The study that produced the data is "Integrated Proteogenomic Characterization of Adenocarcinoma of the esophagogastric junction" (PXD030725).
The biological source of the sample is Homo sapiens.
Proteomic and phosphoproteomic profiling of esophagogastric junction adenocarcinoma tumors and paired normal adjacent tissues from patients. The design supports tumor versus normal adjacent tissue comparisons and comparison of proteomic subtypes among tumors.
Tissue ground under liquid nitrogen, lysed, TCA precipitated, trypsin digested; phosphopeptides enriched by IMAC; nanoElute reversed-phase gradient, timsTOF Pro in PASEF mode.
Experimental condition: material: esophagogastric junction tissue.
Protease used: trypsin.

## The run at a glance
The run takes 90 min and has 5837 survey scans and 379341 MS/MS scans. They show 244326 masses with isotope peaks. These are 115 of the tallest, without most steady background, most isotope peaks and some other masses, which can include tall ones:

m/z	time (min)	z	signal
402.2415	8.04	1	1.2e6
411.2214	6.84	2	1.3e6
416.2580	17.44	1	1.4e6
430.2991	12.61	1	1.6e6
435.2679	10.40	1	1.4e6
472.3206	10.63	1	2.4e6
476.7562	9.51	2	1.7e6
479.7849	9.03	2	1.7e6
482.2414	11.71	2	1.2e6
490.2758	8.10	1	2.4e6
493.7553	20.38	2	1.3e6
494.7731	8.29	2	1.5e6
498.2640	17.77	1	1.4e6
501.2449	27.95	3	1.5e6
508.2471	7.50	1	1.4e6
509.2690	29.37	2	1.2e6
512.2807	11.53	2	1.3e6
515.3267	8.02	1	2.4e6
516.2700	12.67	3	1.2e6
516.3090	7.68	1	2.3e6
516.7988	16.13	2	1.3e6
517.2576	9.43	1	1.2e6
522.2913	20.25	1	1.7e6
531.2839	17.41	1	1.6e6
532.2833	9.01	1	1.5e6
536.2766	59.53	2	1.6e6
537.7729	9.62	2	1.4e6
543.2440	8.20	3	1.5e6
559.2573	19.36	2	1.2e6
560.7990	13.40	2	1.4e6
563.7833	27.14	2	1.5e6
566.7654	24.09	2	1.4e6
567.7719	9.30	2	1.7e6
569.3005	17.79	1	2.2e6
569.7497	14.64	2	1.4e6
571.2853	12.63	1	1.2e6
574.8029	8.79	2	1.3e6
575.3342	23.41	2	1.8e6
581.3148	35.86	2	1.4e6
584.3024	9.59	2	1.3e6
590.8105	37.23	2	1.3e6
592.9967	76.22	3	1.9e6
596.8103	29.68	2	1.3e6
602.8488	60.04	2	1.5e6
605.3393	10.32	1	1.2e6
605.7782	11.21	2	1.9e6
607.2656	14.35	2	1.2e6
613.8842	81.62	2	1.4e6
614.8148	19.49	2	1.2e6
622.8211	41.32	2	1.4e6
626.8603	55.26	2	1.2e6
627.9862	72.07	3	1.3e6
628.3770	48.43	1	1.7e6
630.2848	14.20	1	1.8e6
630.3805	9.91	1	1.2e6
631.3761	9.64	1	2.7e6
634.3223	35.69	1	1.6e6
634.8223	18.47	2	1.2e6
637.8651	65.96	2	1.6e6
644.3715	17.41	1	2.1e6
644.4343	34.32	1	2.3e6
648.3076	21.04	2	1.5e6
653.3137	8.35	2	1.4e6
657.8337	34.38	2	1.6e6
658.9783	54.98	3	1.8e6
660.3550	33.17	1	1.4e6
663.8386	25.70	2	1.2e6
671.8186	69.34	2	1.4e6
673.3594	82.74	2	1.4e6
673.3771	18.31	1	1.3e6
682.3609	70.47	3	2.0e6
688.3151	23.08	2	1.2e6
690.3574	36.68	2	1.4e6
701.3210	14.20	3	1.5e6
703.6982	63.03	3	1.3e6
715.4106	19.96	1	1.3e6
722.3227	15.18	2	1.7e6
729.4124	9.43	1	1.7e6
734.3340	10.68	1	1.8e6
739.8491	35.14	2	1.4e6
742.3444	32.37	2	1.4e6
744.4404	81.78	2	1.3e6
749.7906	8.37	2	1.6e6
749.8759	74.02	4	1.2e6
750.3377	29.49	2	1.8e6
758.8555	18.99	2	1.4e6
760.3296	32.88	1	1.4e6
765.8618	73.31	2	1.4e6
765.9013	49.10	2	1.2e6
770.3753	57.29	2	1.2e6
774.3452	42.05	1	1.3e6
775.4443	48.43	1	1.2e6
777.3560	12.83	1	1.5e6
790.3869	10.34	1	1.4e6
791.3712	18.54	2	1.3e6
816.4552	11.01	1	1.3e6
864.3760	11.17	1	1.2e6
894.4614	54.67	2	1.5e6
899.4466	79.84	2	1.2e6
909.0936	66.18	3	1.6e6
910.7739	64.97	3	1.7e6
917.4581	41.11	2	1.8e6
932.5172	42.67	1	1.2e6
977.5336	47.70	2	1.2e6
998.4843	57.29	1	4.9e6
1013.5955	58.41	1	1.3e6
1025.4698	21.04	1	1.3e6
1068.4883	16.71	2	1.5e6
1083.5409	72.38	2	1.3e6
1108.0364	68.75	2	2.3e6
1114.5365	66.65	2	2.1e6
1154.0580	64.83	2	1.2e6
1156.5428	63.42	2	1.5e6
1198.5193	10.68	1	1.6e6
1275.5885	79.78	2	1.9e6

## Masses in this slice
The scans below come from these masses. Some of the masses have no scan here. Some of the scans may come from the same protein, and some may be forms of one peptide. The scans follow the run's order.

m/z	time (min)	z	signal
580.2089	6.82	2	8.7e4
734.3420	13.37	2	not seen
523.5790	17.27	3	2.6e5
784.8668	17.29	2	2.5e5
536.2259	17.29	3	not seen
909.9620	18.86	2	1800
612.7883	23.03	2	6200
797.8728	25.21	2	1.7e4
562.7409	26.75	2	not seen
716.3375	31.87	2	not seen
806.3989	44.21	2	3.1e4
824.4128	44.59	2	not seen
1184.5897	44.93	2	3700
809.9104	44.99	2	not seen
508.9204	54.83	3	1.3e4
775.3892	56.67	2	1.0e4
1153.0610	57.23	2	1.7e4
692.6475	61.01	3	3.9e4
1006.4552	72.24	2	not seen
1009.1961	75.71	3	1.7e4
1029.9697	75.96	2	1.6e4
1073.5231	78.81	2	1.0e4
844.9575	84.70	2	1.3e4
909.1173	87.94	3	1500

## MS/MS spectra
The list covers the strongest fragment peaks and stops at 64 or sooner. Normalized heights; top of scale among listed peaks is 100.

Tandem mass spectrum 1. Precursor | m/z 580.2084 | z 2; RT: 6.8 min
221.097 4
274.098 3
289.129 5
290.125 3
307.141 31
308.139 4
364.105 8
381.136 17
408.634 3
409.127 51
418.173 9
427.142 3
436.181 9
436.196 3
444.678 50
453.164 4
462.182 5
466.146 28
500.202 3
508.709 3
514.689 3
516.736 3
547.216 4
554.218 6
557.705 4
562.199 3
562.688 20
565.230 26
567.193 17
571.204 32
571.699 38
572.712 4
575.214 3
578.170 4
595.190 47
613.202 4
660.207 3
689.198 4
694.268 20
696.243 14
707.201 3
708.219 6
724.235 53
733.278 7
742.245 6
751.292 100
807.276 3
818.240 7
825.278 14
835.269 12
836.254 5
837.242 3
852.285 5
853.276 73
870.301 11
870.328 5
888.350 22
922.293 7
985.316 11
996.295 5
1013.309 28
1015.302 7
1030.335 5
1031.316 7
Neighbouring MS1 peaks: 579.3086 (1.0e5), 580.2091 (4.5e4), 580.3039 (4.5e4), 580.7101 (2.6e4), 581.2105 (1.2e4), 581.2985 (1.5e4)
First choice: C(+39.99)QHGEEEC(+57.02)K
Assignment confidence: 90%
Other contenders: none close
From: Gamma-interferon-inducible lysosomal thiol reductase (IFI30, P13284)
Interpreted peaks:
307.141	y2+ +C(+57.02)K
436.181	y3+ +E
565.230	y4+ +E
694.268	y5+ +E
751.292	y6+ +G
888.350	y7+ +H
444.678	y7++
508.709	y8++ +Q
409.127	b3+ +C(+39.99)QH
466.146	b4+ +G
595.190	b5+ +E
724.235	b6+ +E
853.276	b7+ +E
427.142	b7++
1013.309	b8+ +C(+57.02)
418.173	y3-H2O+
547.216	y4-H2O+
733.278	y6-H2O+
870.328	y7-H2O+
500.202	y8-NH3++
578.170	b5-NH3+
707.201	b6-NH3+
835.269	b7-H2O+
836.254	b7-NH3+
996.295	b8-NH3+
381.136	a3+
567.193	a5+
696.243	a6+
825.278	a7+
985.316	a8+
571.204	prec-H2O++
571.699	prec-NH3++

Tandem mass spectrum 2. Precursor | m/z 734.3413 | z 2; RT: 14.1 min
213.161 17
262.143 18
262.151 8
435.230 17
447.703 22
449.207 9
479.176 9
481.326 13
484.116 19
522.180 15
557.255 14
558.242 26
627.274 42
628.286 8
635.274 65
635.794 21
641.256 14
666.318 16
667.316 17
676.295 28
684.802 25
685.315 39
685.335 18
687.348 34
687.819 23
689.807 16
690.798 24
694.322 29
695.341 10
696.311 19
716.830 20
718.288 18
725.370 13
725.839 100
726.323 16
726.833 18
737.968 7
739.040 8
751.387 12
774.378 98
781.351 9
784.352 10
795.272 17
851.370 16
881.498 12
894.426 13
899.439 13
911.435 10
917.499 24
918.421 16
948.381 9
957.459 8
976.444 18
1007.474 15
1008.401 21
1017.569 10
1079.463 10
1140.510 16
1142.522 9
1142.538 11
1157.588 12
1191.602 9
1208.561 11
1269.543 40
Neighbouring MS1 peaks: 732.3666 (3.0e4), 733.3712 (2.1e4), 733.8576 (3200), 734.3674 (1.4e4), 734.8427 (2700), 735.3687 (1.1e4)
First choice: VVEDNHSYYVSR
Assignment confidence: 99%
Other contenders: none close
From: Plexin domain-containing protein 1 (PLXDC1, Q8IUK5)
Interpreted peaks:
262.151	y2+ +SR
687.348	y5+ +YYV
774.378	y6+ +S
911.435	y7+ +H
1140.510	y9+ +DN
1269.543	y10+ +E
635.274	y10++
684.802	y11++ +V
557.255	b5+
694.322	b6+ +H
781.351	b7+ +S
894.426	y7-NH3+
447.703	y7-NH3++
1007.474	y8-H2O+
676.295	b6-H2O+
666.318	a6+
725.839	prec-NH3++

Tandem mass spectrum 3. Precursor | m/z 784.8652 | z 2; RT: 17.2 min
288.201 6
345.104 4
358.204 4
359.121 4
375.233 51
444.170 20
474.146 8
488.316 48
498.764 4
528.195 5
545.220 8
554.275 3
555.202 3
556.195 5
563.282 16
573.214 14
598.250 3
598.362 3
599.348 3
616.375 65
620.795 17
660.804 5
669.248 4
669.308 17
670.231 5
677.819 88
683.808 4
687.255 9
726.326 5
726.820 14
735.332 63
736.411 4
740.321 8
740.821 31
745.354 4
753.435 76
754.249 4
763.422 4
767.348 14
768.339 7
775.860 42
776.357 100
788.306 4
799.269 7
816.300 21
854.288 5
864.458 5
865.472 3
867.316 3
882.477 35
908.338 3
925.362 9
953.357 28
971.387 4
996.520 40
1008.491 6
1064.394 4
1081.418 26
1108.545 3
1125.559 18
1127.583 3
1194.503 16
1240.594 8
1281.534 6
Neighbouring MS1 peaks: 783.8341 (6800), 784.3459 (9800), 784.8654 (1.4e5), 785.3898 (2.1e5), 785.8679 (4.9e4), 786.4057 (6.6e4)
First choice: VDNDENEHQLSLR
Assignment confidence: 99%
Other contenders: none close
From: Nucleophosmin (NPM1, P06748)
Interpreted peaks:
288.201	y2+ +LR
375.233	y3+ +S
488.316	y4+ +L
616.375	y5+ +Q
753.435	y6+ +H
882.477	y7+ +E
996.520	y8+ +N
498.764	y8++
1125.559	y9+ +E
563.282	y9++
1240.594	y10+ +D
620.795	y10++
677.819	y11++ +N
735.332	y12++ +D
444.170	b4+
573.214	b5+ +E
687.255	b6+ +N
816.300	b7+ +E
953.357	b8+ +H
1081.418	b9+ +Q
1194.503	b10+ +L
1281.534	b11+ +S
358.204	y3-NH3+
598.362	y5-H2O+
599.348	y5-NH3+
736.411	y6-NH3+
864.458	y7-H2O+
1108.545	y9-NH3+
554.275	y9-H2O++
669.308	y11-NH3++
726.326	y12-H2O++
726.820	y12-NH3++
555.202	b5-H2O+
556.195	b5-NH3+
669.248	b6-H2O+
670.231	b6-NH3+
799.269	b7-NH3+
1064.394	b9-NH3+
545.220	a5+
788.306	a7+
925.362	a8+
775.860	prec-H2O++
776.357	prec-NH3++
345.104	int(DND)
359.121	int(NDE)
474.146	int(DNDE)

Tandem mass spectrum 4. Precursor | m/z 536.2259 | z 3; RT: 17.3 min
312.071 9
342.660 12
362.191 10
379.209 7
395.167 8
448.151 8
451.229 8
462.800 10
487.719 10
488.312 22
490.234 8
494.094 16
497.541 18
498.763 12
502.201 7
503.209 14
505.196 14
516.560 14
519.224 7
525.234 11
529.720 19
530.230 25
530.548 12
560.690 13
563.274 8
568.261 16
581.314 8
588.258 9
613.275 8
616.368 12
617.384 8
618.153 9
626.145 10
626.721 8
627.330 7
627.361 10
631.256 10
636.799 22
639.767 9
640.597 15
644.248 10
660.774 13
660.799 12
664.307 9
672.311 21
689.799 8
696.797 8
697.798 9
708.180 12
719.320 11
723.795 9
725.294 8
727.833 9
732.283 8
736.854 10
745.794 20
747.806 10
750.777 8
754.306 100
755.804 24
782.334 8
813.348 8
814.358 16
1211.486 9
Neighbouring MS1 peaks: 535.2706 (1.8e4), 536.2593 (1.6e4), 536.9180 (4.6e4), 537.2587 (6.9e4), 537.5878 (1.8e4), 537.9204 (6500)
Against scan 3, the neutral mass is about 37.94 Da heavier. The peaks in common include scan 3's y4+, y5+, y8++ and y9++. Shifted by that mass, divided by the ion's charge: that scan's y10++ to 639.767, y11++ to 696.797, y12++ to 754.306.
First choice: VDNDENEHQLSLR plus a calcium ion in place of two protons (+37.947 Da), site not determined
Assignment confidence: 90%
Other contenders: none close
From: Nucleophosmin (NPM1, P06748)
Interpreted peaks:
488.312	y4+
616.368	y5+ +Q
498.763	y8++ +NEH
563.274	y9++ +E
639.767	y10++ +D(+37.95)
696.797	y11++ +N
754.306	y12++ +D
631.256	y10-NH3++
745.794	y12-NH3++
708.180	b6-NH3+
530.230	prec-H2O+++
530.548	prec-NH3+++
379.209	int(HQL)
395.167	int(EHQ)

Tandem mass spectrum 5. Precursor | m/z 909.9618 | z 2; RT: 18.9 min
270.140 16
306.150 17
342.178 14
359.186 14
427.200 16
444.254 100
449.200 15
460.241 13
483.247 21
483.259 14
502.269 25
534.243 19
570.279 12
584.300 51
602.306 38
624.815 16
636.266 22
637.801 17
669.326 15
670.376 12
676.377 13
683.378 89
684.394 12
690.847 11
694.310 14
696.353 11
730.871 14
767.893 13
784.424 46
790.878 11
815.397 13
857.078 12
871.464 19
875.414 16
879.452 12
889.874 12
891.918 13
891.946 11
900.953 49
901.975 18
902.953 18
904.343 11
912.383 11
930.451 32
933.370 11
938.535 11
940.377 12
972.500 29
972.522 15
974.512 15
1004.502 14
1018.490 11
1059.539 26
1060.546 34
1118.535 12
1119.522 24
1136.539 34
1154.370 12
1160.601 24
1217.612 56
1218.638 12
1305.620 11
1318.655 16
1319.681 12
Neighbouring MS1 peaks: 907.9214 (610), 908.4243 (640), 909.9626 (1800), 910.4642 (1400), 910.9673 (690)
First choice: LSSAAATGTSTSTPAAPTAR
Assignment confidence: 99%
Other contenders: none close
From: Ribosomal L1 domain-containing protein 1 (RSL1D1, O76021)
Interpreted peaks:
444.254	y4+
683.378	y7+ +PAA
784.424	y8+ +T
871.464	y9+ +S
972.522	y10+ +T
1059.539	y11+ +S
1160.601	y12+ +T
1217.612	y13+ +G
1318.655	y14+ +T
730.871	y16++ +AA
359.186	b4+
602.306	b7+ +AAT
1136.539	b13+
270.140	b3-H2O+
483.259	b6-H2O+
584.300	b7-H2O+
930.451	b11-H2O+
1118.535	b13-H2O+
900.953	prec-H2O++
1060.546	y11+ isotope

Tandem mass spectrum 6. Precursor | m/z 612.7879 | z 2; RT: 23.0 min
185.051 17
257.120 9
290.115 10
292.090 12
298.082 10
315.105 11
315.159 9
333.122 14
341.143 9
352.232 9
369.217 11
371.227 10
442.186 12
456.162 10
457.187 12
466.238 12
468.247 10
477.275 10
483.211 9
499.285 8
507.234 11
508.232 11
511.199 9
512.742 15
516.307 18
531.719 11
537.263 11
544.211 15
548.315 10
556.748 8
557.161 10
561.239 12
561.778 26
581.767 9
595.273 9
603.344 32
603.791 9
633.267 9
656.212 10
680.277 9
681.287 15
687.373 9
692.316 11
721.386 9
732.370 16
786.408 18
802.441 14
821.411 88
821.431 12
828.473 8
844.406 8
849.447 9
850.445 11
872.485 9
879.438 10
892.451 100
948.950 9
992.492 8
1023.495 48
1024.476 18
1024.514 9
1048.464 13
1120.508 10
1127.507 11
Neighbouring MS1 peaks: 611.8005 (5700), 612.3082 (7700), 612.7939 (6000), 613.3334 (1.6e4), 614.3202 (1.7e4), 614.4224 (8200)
First choice: NSMASMSQQLK
Assignment confidence: 99%
Other contenders: none close
From: Inhibitor of nuclear factor kappa-B kinase subunit beta (IKBKB, O14920)
Interpreted peaks:
516.307	y4+
603.344	y5+ +S
821.411	y7+ +SM
892.451	y8+ +A
1023.495	y9+ +M
333.122	b3+ +NSM
371.227	y3-NH3+
499.285	y4-NH3+
603.791	prec-H2O++
290.115	int(SMA)

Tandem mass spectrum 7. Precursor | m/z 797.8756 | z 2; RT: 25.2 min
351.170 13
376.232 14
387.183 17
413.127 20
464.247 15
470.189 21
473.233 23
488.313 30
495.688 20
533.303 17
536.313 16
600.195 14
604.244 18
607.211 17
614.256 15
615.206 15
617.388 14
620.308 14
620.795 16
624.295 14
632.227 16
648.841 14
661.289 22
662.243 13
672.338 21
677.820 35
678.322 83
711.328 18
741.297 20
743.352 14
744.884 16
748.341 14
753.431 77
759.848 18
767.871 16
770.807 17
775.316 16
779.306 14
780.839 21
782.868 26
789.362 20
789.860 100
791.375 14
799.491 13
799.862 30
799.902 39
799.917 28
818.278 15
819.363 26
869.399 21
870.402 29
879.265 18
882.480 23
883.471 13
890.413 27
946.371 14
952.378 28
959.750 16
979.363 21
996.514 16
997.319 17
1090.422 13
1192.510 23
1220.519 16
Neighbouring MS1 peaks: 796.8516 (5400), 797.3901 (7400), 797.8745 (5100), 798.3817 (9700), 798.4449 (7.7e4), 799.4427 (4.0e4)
Against scan 3, this peptide measures about 26.02 Da heavier. Shared peaks include scan 3's y4+, y6+, y7+, y8+, y10++ and y11++. Shifted by that mass: that scan's b4+ to 470.189, b8+ to 979.363, b10+ to 1220.519.
First choice: (+26.02)-VDNDENEHQLSLR
Assignment confidence: 75%
Other contenders: anything else, probability 25%
From: Nucleophosmin (NPM1, P06748), if the peptide is right
Interpreted peaks:
488.313	y4+
753.431	y6+ +HQ
882.480	y7+ +E
996.514	y8+ +N
620.795	y10++ +DE
677.820	y11++ +N
470.189	b4+
979.363	b8+
1220.519	b10+ +QL
1090.422	b9-NH3+
1192.510	a10+
789.362	prec-NH3++

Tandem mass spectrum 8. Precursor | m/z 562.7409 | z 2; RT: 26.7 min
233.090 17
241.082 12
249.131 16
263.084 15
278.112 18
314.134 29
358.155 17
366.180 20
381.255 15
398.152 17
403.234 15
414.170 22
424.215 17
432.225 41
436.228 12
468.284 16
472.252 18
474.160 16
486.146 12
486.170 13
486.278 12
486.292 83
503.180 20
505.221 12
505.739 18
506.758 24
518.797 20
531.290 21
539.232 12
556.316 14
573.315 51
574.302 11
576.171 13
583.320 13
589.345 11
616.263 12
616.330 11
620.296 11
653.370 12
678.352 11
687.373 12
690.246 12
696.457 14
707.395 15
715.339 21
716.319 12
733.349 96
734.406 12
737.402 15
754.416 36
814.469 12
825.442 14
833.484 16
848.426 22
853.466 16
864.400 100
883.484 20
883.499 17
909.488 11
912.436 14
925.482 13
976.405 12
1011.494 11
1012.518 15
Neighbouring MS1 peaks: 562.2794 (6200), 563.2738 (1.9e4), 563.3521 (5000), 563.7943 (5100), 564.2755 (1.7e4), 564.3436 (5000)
First choice: EMMC(+57.02)SPELK
Assignment confidence: 99%
Other contenders: none close
From: TBC1 domain family member 2B (TBC1D2B, Q9UPU7)
Interpreted peaks:
486.292	y4+
573.315	y5+ +S
733.349	y6+ +C(+57.02)
864.400	y7+ +M
468.284	y4-H2O+
715.339	y6-H2O+
716.319	y6-NH3+
314.134	int(SPE)

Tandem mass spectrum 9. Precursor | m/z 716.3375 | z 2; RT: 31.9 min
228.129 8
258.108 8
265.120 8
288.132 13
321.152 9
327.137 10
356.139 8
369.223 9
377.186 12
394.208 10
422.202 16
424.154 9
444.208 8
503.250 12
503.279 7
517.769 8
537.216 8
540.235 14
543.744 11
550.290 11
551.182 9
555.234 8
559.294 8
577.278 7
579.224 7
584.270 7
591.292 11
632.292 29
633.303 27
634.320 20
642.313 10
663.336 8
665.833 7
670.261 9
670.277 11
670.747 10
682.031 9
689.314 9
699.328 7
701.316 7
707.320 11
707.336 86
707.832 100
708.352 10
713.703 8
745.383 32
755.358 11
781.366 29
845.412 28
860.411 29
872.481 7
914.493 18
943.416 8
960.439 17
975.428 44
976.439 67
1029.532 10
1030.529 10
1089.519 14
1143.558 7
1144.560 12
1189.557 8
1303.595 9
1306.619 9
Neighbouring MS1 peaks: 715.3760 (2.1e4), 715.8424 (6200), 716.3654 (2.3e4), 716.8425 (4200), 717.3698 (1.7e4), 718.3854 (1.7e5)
First choice: QGGTLDDLEEQAR
Assignment confidence: 99%
Other contenders: none close
From: Inhibitor of nuclear factor kappa-B kinase subunit beta (IKBKB, O14920)
Interpreted peaks:
503.250	y4+
632.292	y5+ +E
745.383	y6+ +L
860.411	y7+ +D
975.428	y8+ +D
1189.557	y10+ +TL
1303.595	y12+ +GG
555.234	b6-NH3+
670.261	b7-NH3+
707.336	prec-H2O++
707.832	prec-H2O++ isotope

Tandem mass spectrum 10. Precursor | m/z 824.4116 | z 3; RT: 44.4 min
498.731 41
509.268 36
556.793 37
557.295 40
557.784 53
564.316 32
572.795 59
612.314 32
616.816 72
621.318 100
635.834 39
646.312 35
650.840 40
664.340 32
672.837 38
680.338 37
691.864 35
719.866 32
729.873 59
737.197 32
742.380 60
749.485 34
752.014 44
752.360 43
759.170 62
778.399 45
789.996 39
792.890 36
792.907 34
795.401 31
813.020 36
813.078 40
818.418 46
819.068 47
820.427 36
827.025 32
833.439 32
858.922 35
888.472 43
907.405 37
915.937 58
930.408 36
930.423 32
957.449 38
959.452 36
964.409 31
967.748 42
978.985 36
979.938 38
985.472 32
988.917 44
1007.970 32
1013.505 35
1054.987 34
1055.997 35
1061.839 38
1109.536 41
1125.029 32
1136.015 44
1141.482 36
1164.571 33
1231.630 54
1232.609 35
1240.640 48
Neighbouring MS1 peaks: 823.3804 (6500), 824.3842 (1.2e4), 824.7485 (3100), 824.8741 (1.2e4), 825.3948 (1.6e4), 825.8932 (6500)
First choice: KPASEMQLQVQSQQEELEQLK
Assignment confidence: 90%
Other contenders: none close
From: TBC1 domain family member 2B (TBC1D2B, Q9UPU7)
Interpreted peaks:
888.472	y7+
572.795	y9++ +QQ
1231.630	y10+ +S
680.338	y11++ +Q
729.873	y12++ +V
1013.505	b9+
556.793	b10++ +V
1240.640	b11+ +Q
664.340	b12++ +S
612.314	b11-NH3++
719.866	b13-NH3++
818.418	prec-H2O+++
557.295	b10++ isotope

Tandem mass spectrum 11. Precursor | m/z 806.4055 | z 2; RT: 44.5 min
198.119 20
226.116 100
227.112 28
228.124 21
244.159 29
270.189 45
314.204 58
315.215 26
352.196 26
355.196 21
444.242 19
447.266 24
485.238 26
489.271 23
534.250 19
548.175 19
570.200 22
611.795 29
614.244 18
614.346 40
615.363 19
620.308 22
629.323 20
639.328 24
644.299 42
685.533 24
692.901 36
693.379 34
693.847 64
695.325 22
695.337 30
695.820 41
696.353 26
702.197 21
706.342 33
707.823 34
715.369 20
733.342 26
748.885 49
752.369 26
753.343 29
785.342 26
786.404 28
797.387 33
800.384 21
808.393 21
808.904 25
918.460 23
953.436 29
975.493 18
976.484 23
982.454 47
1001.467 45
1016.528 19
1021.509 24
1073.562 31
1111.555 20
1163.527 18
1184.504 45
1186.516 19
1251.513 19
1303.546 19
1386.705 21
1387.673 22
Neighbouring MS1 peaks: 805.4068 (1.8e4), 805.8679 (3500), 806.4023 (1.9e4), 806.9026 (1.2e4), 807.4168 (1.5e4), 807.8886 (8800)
First choice: PQPESVSC(+57.02)ILQEPK
Assignment confidence: 25%
Other contenders: anything else, probability 75%
From: Inhibitor of nuclear factor kappa-B kinase subunit beta (IKBKB, O14920), if the peptide is right
Interpreted peaks:
614.346	y5+
444.242	y7++ +C(+57.02)I
1073.562	y9+ +VS
1386.705	y12+ +PES
693.847	y12++
226.116	b2+ +PQ
1111.555	b10+
355.196	y3-H2O+
748.885	y13-H2O++
620.308	b6-H2O+
797.387	prec-H2O++

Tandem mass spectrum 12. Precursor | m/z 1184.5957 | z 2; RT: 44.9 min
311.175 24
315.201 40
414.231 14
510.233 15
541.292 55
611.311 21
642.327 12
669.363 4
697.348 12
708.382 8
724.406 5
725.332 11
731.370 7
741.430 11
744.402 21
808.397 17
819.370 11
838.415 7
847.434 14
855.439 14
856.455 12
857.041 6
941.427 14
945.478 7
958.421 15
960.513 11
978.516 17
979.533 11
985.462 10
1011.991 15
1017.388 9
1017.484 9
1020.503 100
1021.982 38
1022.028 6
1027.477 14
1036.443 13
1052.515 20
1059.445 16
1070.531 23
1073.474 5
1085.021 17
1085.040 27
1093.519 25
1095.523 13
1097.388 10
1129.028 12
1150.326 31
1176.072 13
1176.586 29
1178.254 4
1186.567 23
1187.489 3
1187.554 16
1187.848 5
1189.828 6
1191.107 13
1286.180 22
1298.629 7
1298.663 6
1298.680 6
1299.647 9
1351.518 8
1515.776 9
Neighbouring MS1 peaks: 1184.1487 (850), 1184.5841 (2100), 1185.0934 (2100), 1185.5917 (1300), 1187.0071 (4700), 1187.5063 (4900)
First choice: LSQPGQLMSQPSTASNSLPEPAK
Assignment confidence: 90%
Other contenders: none close
From: Inhibitor of nuclear factor kappa-B kinase subunit beta (IKBKB, O14920)
Interpreted peaks:
315.201	y3+ +PAK
541.292	y5+ +PE
1298.663	y13+
1020.503	y20++
611.311	b6+
724.406	b7+ +L
855.439	b8+ +M
1070.531	b10+ +SQ
1011.991	y20-NH3++
311.175	b3-H2O+
838.415	b8-NH3+
1052.515	b10-H2O+
1176.072	prec-NH3++

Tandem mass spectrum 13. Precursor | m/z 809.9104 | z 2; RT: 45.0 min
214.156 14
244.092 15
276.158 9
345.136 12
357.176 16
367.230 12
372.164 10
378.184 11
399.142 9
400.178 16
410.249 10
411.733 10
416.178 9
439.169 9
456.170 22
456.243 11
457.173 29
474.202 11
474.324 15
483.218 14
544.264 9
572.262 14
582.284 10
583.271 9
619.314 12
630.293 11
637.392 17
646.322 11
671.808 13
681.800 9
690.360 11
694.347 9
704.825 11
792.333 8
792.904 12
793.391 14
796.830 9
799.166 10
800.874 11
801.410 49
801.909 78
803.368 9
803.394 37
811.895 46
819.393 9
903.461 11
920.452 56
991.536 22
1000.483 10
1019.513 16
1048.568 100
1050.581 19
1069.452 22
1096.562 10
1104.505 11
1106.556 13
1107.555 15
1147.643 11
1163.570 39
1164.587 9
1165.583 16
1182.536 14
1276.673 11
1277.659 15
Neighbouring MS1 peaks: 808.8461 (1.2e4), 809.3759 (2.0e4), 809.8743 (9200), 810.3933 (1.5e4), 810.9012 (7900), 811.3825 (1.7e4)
First choice: VN(+0.98)QIGSVTEAIQAC(+57.02)K
Assignment confidence: 95%
Other contenders: none close
From: Gamma-enolase (ENO2, P09104)
Interpreted peaks:
378.184	y3+ +AC(+57.02)K
619.314	y5+ +IQ
690.360	y6+ +A
819.393	y7+ +E
920.452	y8+ +T
1019.513	y9+ +V
1106.556	y10+ +S
1163.570	y11+ +G
582.284	y11++
1276.673	y12+ +I
456.243	b4+
1000.483	b10+
694.347	y13-NH3++
583.271	b6-NH3+
1096.562	b11-NH3+
801.410	prec-NH3++
357.176	int(N(+0.98)QI)
801.909	prec-NH3++ isotope
1107.555	y10+ isotope

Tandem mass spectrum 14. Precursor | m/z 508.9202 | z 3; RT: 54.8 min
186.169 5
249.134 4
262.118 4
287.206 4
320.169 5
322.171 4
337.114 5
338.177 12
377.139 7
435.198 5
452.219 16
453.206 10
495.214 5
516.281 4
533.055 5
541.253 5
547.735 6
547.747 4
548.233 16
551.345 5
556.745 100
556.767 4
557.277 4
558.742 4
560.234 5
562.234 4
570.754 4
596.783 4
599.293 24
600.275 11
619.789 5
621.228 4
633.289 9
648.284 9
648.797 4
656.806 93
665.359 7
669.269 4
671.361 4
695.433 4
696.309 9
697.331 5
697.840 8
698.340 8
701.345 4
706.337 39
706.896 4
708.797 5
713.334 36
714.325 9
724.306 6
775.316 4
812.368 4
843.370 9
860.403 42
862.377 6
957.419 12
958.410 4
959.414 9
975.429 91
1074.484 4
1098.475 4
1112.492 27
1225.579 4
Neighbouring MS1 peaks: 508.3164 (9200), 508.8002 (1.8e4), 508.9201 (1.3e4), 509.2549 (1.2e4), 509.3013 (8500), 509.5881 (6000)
First choice: LVSIHDFNFNYR
Assignment confidence: 99%
Other contenders: none close
From: Proteoglycan 3 (PRG3, Q9Y2Y8)
Interpreted peaks:
338.177	y2+ +YR
452.219	y3+ +N
599.293	y4+ +F
713.334	y5+ +N
860.403	y6+ +F
975.429	y7+ +D
1112.492	y8+ +H
556.745	y8++
1225.579	y9+ +I
656.806	y10++ +S
706.337	y11++ +V
665.359	b6+
320.169	y2-H2O+
435.198	y3-NH3+
696.309	y5-NH3+
843.370	y6-NH3+
957.419	y7-H2O+
958.410	y7-NH3+
547.747	y8-H2O++
548.233	y8-NH3++
648.284	y10-NH3++
697.331	y11-H2O++
262.118	int(FN)
453.206	int(SIHD)

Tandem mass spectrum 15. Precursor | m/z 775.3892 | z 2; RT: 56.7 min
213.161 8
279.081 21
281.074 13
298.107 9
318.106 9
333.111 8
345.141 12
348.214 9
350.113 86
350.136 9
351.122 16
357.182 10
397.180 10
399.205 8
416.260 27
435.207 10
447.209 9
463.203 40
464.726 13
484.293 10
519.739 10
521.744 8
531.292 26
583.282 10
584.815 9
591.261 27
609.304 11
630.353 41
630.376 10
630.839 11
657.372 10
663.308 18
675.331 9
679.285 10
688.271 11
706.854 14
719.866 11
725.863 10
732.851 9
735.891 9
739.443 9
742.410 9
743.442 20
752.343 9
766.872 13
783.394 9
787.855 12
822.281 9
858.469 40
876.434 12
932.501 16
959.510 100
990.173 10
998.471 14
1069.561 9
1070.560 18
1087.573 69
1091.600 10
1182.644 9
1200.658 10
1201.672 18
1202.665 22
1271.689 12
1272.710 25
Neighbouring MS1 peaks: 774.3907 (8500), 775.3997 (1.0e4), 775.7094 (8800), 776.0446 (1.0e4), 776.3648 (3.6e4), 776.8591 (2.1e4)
First choice: M(+15.99)MALQTDIVDLQR
Assignment confidence: 70%
Other contenders: MM(+15.99)ALQTDIVDLQR, probability 30%
Same sequence; the site is what is uncertain.
From: Inhibitor of nuclear factor kappa-B kinase subunit beta (IKBKB, O14920)
Interpreted peaks for the leading candidate:
416.260	y3+ +LQR
531.292	y4+ +D
630.353	y5+ +V
743.442	y6+ +I
858.469	y7+ +D
959.510	y8+ +T
1087.573	y9+ +Q
1200.658	y10+ +L
1271.689	y11+ +A
279.081	b2+ +M(+15.99)M
350.113	b3+ +A
463.203	b4+ +L
591.261	b5+ +Q
1069.561	y9-H2O+
1070.560	y9-NH3+
1182.644	y10-H2O+
399.205	b4-CH4SO+
435.207	a4+
766.872	prec-NH3++
213.161	int(IV)
345.141	int(QTD)

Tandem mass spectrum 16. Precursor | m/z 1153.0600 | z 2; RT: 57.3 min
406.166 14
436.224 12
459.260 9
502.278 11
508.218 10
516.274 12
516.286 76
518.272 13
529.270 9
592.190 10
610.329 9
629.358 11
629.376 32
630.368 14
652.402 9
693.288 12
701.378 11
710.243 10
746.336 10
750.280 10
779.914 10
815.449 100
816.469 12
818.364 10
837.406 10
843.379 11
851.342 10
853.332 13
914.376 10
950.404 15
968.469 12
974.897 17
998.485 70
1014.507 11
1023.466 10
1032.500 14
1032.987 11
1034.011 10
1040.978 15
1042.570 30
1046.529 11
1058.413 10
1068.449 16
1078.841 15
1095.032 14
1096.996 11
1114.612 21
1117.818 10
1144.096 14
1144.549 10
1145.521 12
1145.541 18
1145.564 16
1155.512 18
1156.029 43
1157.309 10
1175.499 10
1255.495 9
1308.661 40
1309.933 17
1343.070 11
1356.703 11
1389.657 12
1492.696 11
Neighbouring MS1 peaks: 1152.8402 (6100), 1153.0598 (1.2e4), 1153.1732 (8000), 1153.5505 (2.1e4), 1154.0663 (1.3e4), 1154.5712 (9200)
First choice: IQC(+57.02)C(+57.02)TSTVNQAQVWIGGNLR
Assignment confidence: 90%
Other contenders: none close
From: Proteoglycan 3 (PRG3, Q9Y2Y8)
Interpreted peaks:
459.260	y4+
516.286	y5+ +G
629.376	y6+ +I
815.449	y7+ +W
1042.570	y9+ +QV
1032.500	y18++
750.280	b6+
851.342	b7+ +T
950.404	b8+ +V
1023.466	y18-H2O++
1175.499	b10-NH3+
1144.549	prec-NH3++

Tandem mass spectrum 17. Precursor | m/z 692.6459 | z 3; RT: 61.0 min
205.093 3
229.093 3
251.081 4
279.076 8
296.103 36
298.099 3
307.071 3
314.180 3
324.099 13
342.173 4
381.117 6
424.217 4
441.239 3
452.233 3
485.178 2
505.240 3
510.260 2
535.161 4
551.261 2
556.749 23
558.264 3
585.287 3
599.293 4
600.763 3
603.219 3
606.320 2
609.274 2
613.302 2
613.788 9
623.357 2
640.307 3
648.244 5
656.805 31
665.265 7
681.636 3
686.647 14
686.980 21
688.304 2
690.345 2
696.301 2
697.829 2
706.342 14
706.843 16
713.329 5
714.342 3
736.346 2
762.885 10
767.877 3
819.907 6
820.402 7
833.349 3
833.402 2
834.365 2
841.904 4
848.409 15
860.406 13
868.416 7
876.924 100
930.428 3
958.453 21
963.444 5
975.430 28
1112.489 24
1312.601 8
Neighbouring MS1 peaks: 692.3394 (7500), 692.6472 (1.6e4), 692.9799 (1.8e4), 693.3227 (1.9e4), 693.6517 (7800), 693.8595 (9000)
Against scan 14, the neutral mass is about 551.18 Da heavier. The peaks in common include that scan's y4+, y5+, y6+, y7+, y8+, y8++, y10++ and y11++.
First choice: C(+57.02)YGGNLVSIHDFNFNYR
Assignment confidence: 99%
Other contenders: none close
From: Proteoglycan 3 (PRG3, Q9Y2Y8)
Interpreted peaks:
452.233	y3+ +NYR
599.293	y4+ +F
713.329	y5+ +N
860.406	y6+ +F
975.430	y7+ +D
1112.489	y8+ +H
556.749	y8++
613.302	y9++ +I
1312.601	y10+ +S
656.805	y10++
706.342	y11++ +V
762.885	y12++ +L
819.907	y13++ +N
848.409	y14++ +G
876.924	y15++ +G
958.453	y16++ +Y
324.099	b2+ +C(+57.02)Y
381.117	b3+ +G
665.265	b6+ +GNL
551.261	b10++
696.301	y5-NH3+
697.829	y11-NH3++
868.416	y15-NH3++
535.161	b5-NH3+
648.244	b6-NH3+
833.349	b8-H2O+
296.103	a2+
686.647	prec-H2O+++
686.980	prec-NH3+++
229.093	int(GGN)
706.843	y11++ isotope
820.402	y13++ isotope

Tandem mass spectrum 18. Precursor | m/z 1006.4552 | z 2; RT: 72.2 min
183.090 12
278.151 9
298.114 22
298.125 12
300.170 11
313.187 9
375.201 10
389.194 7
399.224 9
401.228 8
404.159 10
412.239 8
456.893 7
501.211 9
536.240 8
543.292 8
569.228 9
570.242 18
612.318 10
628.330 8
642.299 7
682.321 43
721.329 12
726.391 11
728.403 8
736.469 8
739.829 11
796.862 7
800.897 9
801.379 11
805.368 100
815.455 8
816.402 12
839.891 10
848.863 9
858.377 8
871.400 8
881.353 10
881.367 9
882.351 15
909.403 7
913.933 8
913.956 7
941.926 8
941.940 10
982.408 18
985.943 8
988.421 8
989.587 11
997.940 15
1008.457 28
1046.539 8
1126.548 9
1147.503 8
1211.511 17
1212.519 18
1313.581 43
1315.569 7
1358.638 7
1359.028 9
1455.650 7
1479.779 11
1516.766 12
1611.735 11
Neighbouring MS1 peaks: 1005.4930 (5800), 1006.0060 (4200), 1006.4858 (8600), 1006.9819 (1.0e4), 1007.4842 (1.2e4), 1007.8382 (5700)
First choice: (+42.01)-SWSPSLTTQTC(+57.02)GAWEMK
Assignment confidence: 90%
Other contenders: none close
From: Inhibitor of nuclear factor kappa-B kinase subunit beta (IKBKB, O14920)
Interpreted peaks:
278.151	y2+ +MK
721.329	y6+
881.367	y7+ +C(+57.02)
982.408	y8+ +T
1211.511	y10+ +TQ
805.368	y14++
941.926	y16++ +WS
801.379	b7+
796.862	y14-NH3++
839.891	y15-H2O++
298.114	b2-H2O+
569.228	b5-H2O+
682.321	b6-H2O+
997.940	prec-NH3++
399.224	int(PSLT)
628.330	int(PSLTTQ)
1212.519	y10+ isotope

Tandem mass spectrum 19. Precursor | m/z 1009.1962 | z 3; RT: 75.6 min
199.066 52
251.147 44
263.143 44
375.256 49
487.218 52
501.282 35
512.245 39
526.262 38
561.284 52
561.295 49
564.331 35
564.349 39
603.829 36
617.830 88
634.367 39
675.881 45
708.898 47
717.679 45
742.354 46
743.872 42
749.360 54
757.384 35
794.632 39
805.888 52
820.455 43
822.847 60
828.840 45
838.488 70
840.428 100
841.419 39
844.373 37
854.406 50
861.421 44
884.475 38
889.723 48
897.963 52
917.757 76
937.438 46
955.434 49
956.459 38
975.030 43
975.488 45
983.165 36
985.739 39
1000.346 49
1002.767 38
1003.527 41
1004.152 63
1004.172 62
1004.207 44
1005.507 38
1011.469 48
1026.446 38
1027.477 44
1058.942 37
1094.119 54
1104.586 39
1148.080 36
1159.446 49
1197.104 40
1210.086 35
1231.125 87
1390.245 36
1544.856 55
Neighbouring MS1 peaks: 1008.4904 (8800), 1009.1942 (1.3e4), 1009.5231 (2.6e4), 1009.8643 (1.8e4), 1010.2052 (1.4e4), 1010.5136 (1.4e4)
First choice: unknown

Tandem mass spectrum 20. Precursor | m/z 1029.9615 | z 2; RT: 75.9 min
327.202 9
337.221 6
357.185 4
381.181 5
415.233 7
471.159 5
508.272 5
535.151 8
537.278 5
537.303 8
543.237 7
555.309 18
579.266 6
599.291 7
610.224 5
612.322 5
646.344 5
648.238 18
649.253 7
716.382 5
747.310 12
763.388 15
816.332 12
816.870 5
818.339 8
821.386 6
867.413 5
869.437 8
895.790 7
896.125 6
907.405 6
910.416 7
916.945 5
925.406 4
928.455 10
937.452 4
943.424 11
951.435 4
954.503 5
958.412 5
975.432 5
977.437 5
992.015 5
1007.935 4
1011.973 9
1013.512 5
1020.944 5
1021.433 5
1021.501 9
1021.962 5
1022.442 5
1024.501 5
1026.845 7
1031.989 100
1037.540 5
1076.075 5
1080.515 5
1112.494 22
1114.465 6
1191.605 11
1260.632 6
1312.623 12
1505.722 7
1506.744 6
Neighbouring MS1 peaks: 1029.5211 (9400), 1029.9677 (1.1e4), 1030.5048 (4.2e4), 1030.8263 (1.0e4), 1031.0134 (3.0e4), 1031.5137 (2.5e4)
First choice: C(+57.02)YGGN(-17.03)LVSIHDFNFNYR
Assignment confidence: 35%
Other contenders: anything else, probability 65%
From: Proteoglycan 3 (PRG3, Q9Y2Y8), if the peptide is right
Interpreted peaks:
599.291	y4+
975.432	y7+ +DFN
1112.494	y8+ +H
1312.623	y10+ +SI
535.151	b5+
648.238	b6+ +L
747.310	b7+ +V
958.412	y7-NH3+
1506.744	y12-H2O+
816.332	b8-H2O+
1020.944	prec-H2O++
1021.433	prec-NH3++

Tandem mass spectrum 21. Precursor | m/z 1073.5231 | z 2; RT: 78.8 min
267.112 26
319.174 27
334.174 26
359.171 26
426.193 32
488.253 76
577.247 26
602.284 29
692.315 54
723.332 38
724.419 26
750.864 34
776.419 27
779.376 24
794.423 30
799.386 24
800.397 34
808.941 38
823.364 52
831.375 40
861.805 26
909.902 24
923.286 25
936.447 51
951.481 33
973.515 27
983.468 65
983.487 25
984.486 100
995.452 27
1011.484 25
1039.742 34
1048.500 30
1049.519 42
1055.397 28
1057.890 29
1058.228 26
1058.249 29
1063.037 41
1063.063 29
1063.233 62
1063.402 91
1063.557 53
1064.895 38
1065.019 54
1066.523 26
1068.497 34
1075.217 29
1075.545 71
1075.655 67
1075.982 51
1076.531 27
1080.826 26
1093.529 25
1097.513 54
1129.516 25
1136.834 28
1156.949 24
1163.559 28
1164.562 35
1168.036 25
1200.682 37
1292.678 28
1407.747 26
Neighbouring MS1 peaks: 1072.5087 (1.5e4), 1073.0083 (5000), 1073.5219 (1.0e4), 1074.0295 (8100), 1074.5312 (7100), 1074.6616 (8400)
First choice: TGLSDAFMILNPSPDVPESR
Assignment confidence: 90%
Other contenders: none close
From: Plexin domain-containing protein 1 (PLXDC1, Q8IUK5)
Interpreted peaks:
488.253	y4+
799.386	y7+ +PDV
983.487	y9+ +PS
1097.513	y10+ +N
692.315	b7+
823.364	b8+ +M
936.447	b9+ +I
1049.519	b10+ +L
1163.559	b11+ +N
1065.019	prec-NH3++
1164.562	b11+ isotope

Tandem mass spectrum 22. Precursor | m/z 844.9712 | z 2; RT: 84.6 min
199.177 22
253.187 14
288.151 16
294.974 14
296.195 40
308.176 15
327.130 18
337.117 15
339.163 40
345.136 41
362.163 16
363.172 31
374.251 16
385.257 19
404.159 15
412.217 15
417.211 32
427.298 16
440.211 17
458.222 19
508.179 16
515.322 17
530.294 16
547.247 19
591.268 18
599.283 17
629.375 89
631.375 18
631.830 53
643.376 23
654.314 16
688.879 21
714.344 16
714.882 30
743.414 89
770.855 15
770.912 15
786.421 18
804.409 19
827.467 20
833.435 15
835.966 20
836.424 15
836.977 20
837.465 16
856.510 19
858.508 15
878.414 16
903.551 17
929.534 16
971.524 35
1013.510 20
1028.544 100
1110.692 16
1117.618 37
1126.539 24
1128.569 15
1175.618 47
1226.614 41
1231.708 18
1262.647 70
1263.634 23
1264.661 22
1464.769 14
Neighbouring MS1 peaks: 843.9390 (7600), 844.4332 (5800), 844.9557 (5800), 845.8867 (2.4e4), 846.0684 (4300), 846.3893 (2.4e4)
First choice: LISISFGDLNPFPLR
Assignment confidence: 99%
Other contenders: none close
From: TBC1 domain family member 2B (TBC1D2B, Q9UPU7)
Interpreted peaks:
385.257	y3+ +PLR
629.375	y5+ +PF
743.414	y6+ +N
856.510	y7+ +L
971.524	y8+ +D
1028.544	y9+ +G
1175.618	y10+ +F
1262.647	y11+ +S
631.830	y11++
427.298	b4+
833.435	b8+
296.195	b3-H2O+
643.376	b6-H2O+
199.177	a2+
835.966	prec-H2O++
440.211	int(DLNP)

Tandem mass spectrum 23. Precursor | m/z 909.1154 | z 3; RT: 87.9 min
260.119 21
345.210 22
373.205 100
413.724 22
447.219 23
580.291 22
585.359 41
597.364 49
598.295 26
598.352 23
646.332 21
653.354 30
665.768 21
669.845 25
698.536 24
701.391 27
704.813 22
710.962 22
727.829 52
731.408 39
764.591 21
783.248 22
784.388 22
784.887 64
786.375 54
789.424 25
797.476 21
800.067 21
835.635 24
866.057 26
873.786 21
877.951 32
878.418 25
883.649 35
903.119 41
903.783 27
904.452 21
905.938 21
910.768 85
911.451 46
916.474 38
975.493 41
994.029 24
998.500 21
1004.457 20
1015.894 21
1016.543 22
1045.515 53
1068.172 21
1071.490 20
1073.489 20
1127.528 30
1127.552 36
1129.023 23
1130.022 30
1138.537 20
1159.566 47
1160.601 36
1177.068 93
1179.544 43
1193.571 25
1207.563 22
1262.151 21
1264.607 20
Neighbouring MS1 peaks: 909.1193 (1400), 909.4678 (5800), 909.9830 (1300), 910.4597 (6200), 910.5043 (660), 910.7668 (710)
First choice: SEELVAEAHNLC(+57.02)TLLENAIQDTVR
Assignment confidence: 90%
Other contenders: none close
From: Inhibitor of nuclear factor kappa-B kinase subunit beta (IKBKB, O14920)
Interpreted peaks:
731.408	y6+
916.474	y8+ +NA
1045.515	y9+ +E
1193.571	b11+
727.829	b13++ +C(+57.02)T
784.388	b14++ +L
975.493	y17-H2O++
903.119	prec-H2O+++

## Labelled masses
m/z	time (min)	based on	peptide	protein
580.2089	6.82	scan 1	C(+39.99)QHGEEEC(+57.02)K	IFI30
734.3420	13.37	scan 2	VVEDNHSYYVSR	PLXDC1
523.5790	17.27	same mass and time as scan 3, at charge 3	VDNDENEHQLSLR	NPM1
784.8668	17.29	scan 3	VDNDENEHQLSLR	NPM1
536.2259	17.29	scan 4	VDNDENEHQLSLR with a calcium ion in place of two protons (+37.947 Da) (unlocalised)	NPM1
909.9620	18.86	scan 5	LSSAAATGTSTSTPAAPTAR	RSL1D1
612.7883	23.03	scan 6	NSMASMSQQLK	IKBKB
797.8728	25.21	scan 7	(+26.02)-VDNDENEHQLSLR (uncertain)	NPM1, if the peptide is right
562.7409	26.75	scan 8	EMMC(+57.02)SPELK	TBC1D2B
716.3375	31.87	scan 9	QGGTLDDLEEQAR	IKBKB
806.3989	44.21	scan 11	PQPESVSC(+57.02)ILQEPK (only a guess)	IKBKB, if the peptide is right
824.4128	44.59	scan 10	KPASEMQLQVQSQQEELEQLK	TBC1D2B
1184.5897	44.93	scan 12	LSQPGQLMSQPSTASNSLPEPAK	IKBKB
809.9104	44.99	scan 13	VN(+0.98)QIGSVTEAIQAC(+57.02)K	ENO2
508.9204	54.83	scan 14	LVSIHDFNFNYR	PRG3
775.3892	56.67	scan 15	M(+15.99)MALQTDIVDLQR (site uncertain)	IKBKB
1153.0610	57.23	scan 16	IQC(+57.02)C(+57.02)TSTVNQAQVWIGGNLR	PRG3
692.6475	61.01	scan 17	C(+57.02)YGGNLVSIHDFNFNYR	PRG3
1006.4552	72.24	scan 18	(+42.01)-SWSPSLTTQTC(+57.02)GAWEMK	IKBKB
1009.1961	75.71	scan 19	unknown	-
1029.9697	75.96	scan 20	C(+57.02)YGGN(-17.03)LVSIHDFNFNYR (only a guess)	PRG3, if the peptide is right
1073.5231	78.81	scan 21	TGLSDAFMILNPSPDVPESR	PLXDC1
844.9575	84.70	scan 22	LISISFGDLNPFPLR	TBC1D2B
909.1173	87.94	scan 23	SEELVAEAHNLC(+57.02)TLLENAIQDTVR	IKBKB

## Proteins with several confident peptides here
- Scans 2 and 21: 2 peptides of Plexin domain-containing protein 1 (PLXDC1, Q8IUK5). These scans cover residues 84-95 and 254-273 of its 500 residues.
- Scans 6, 9, 12, 15, 18 and 23: 6 peptides of Inhibitor of nuclear factor kappa-B kinase subunit beta (IKBKB, O14920). These scans cover residues 2-18, 470-480, 537-549, 556-568, 681-703 and 705-728 of its 756 residues. Scan 11 may belong here too.
- Scans 8, 10 and 22: 3 peptides of TBC1 domain family member 2B (TBC1D2B, Q9UPU7). These scans cover residues 335-355, 648-656 and 901-915 of its 963 residues.
- Scans 14, 16 and 17: 3 peptides of Proteoglycan 3 (PRG3, Q9Y2Y8). These scans cover residues 131-167 of its 225 residues. Scan 20 may belong here too.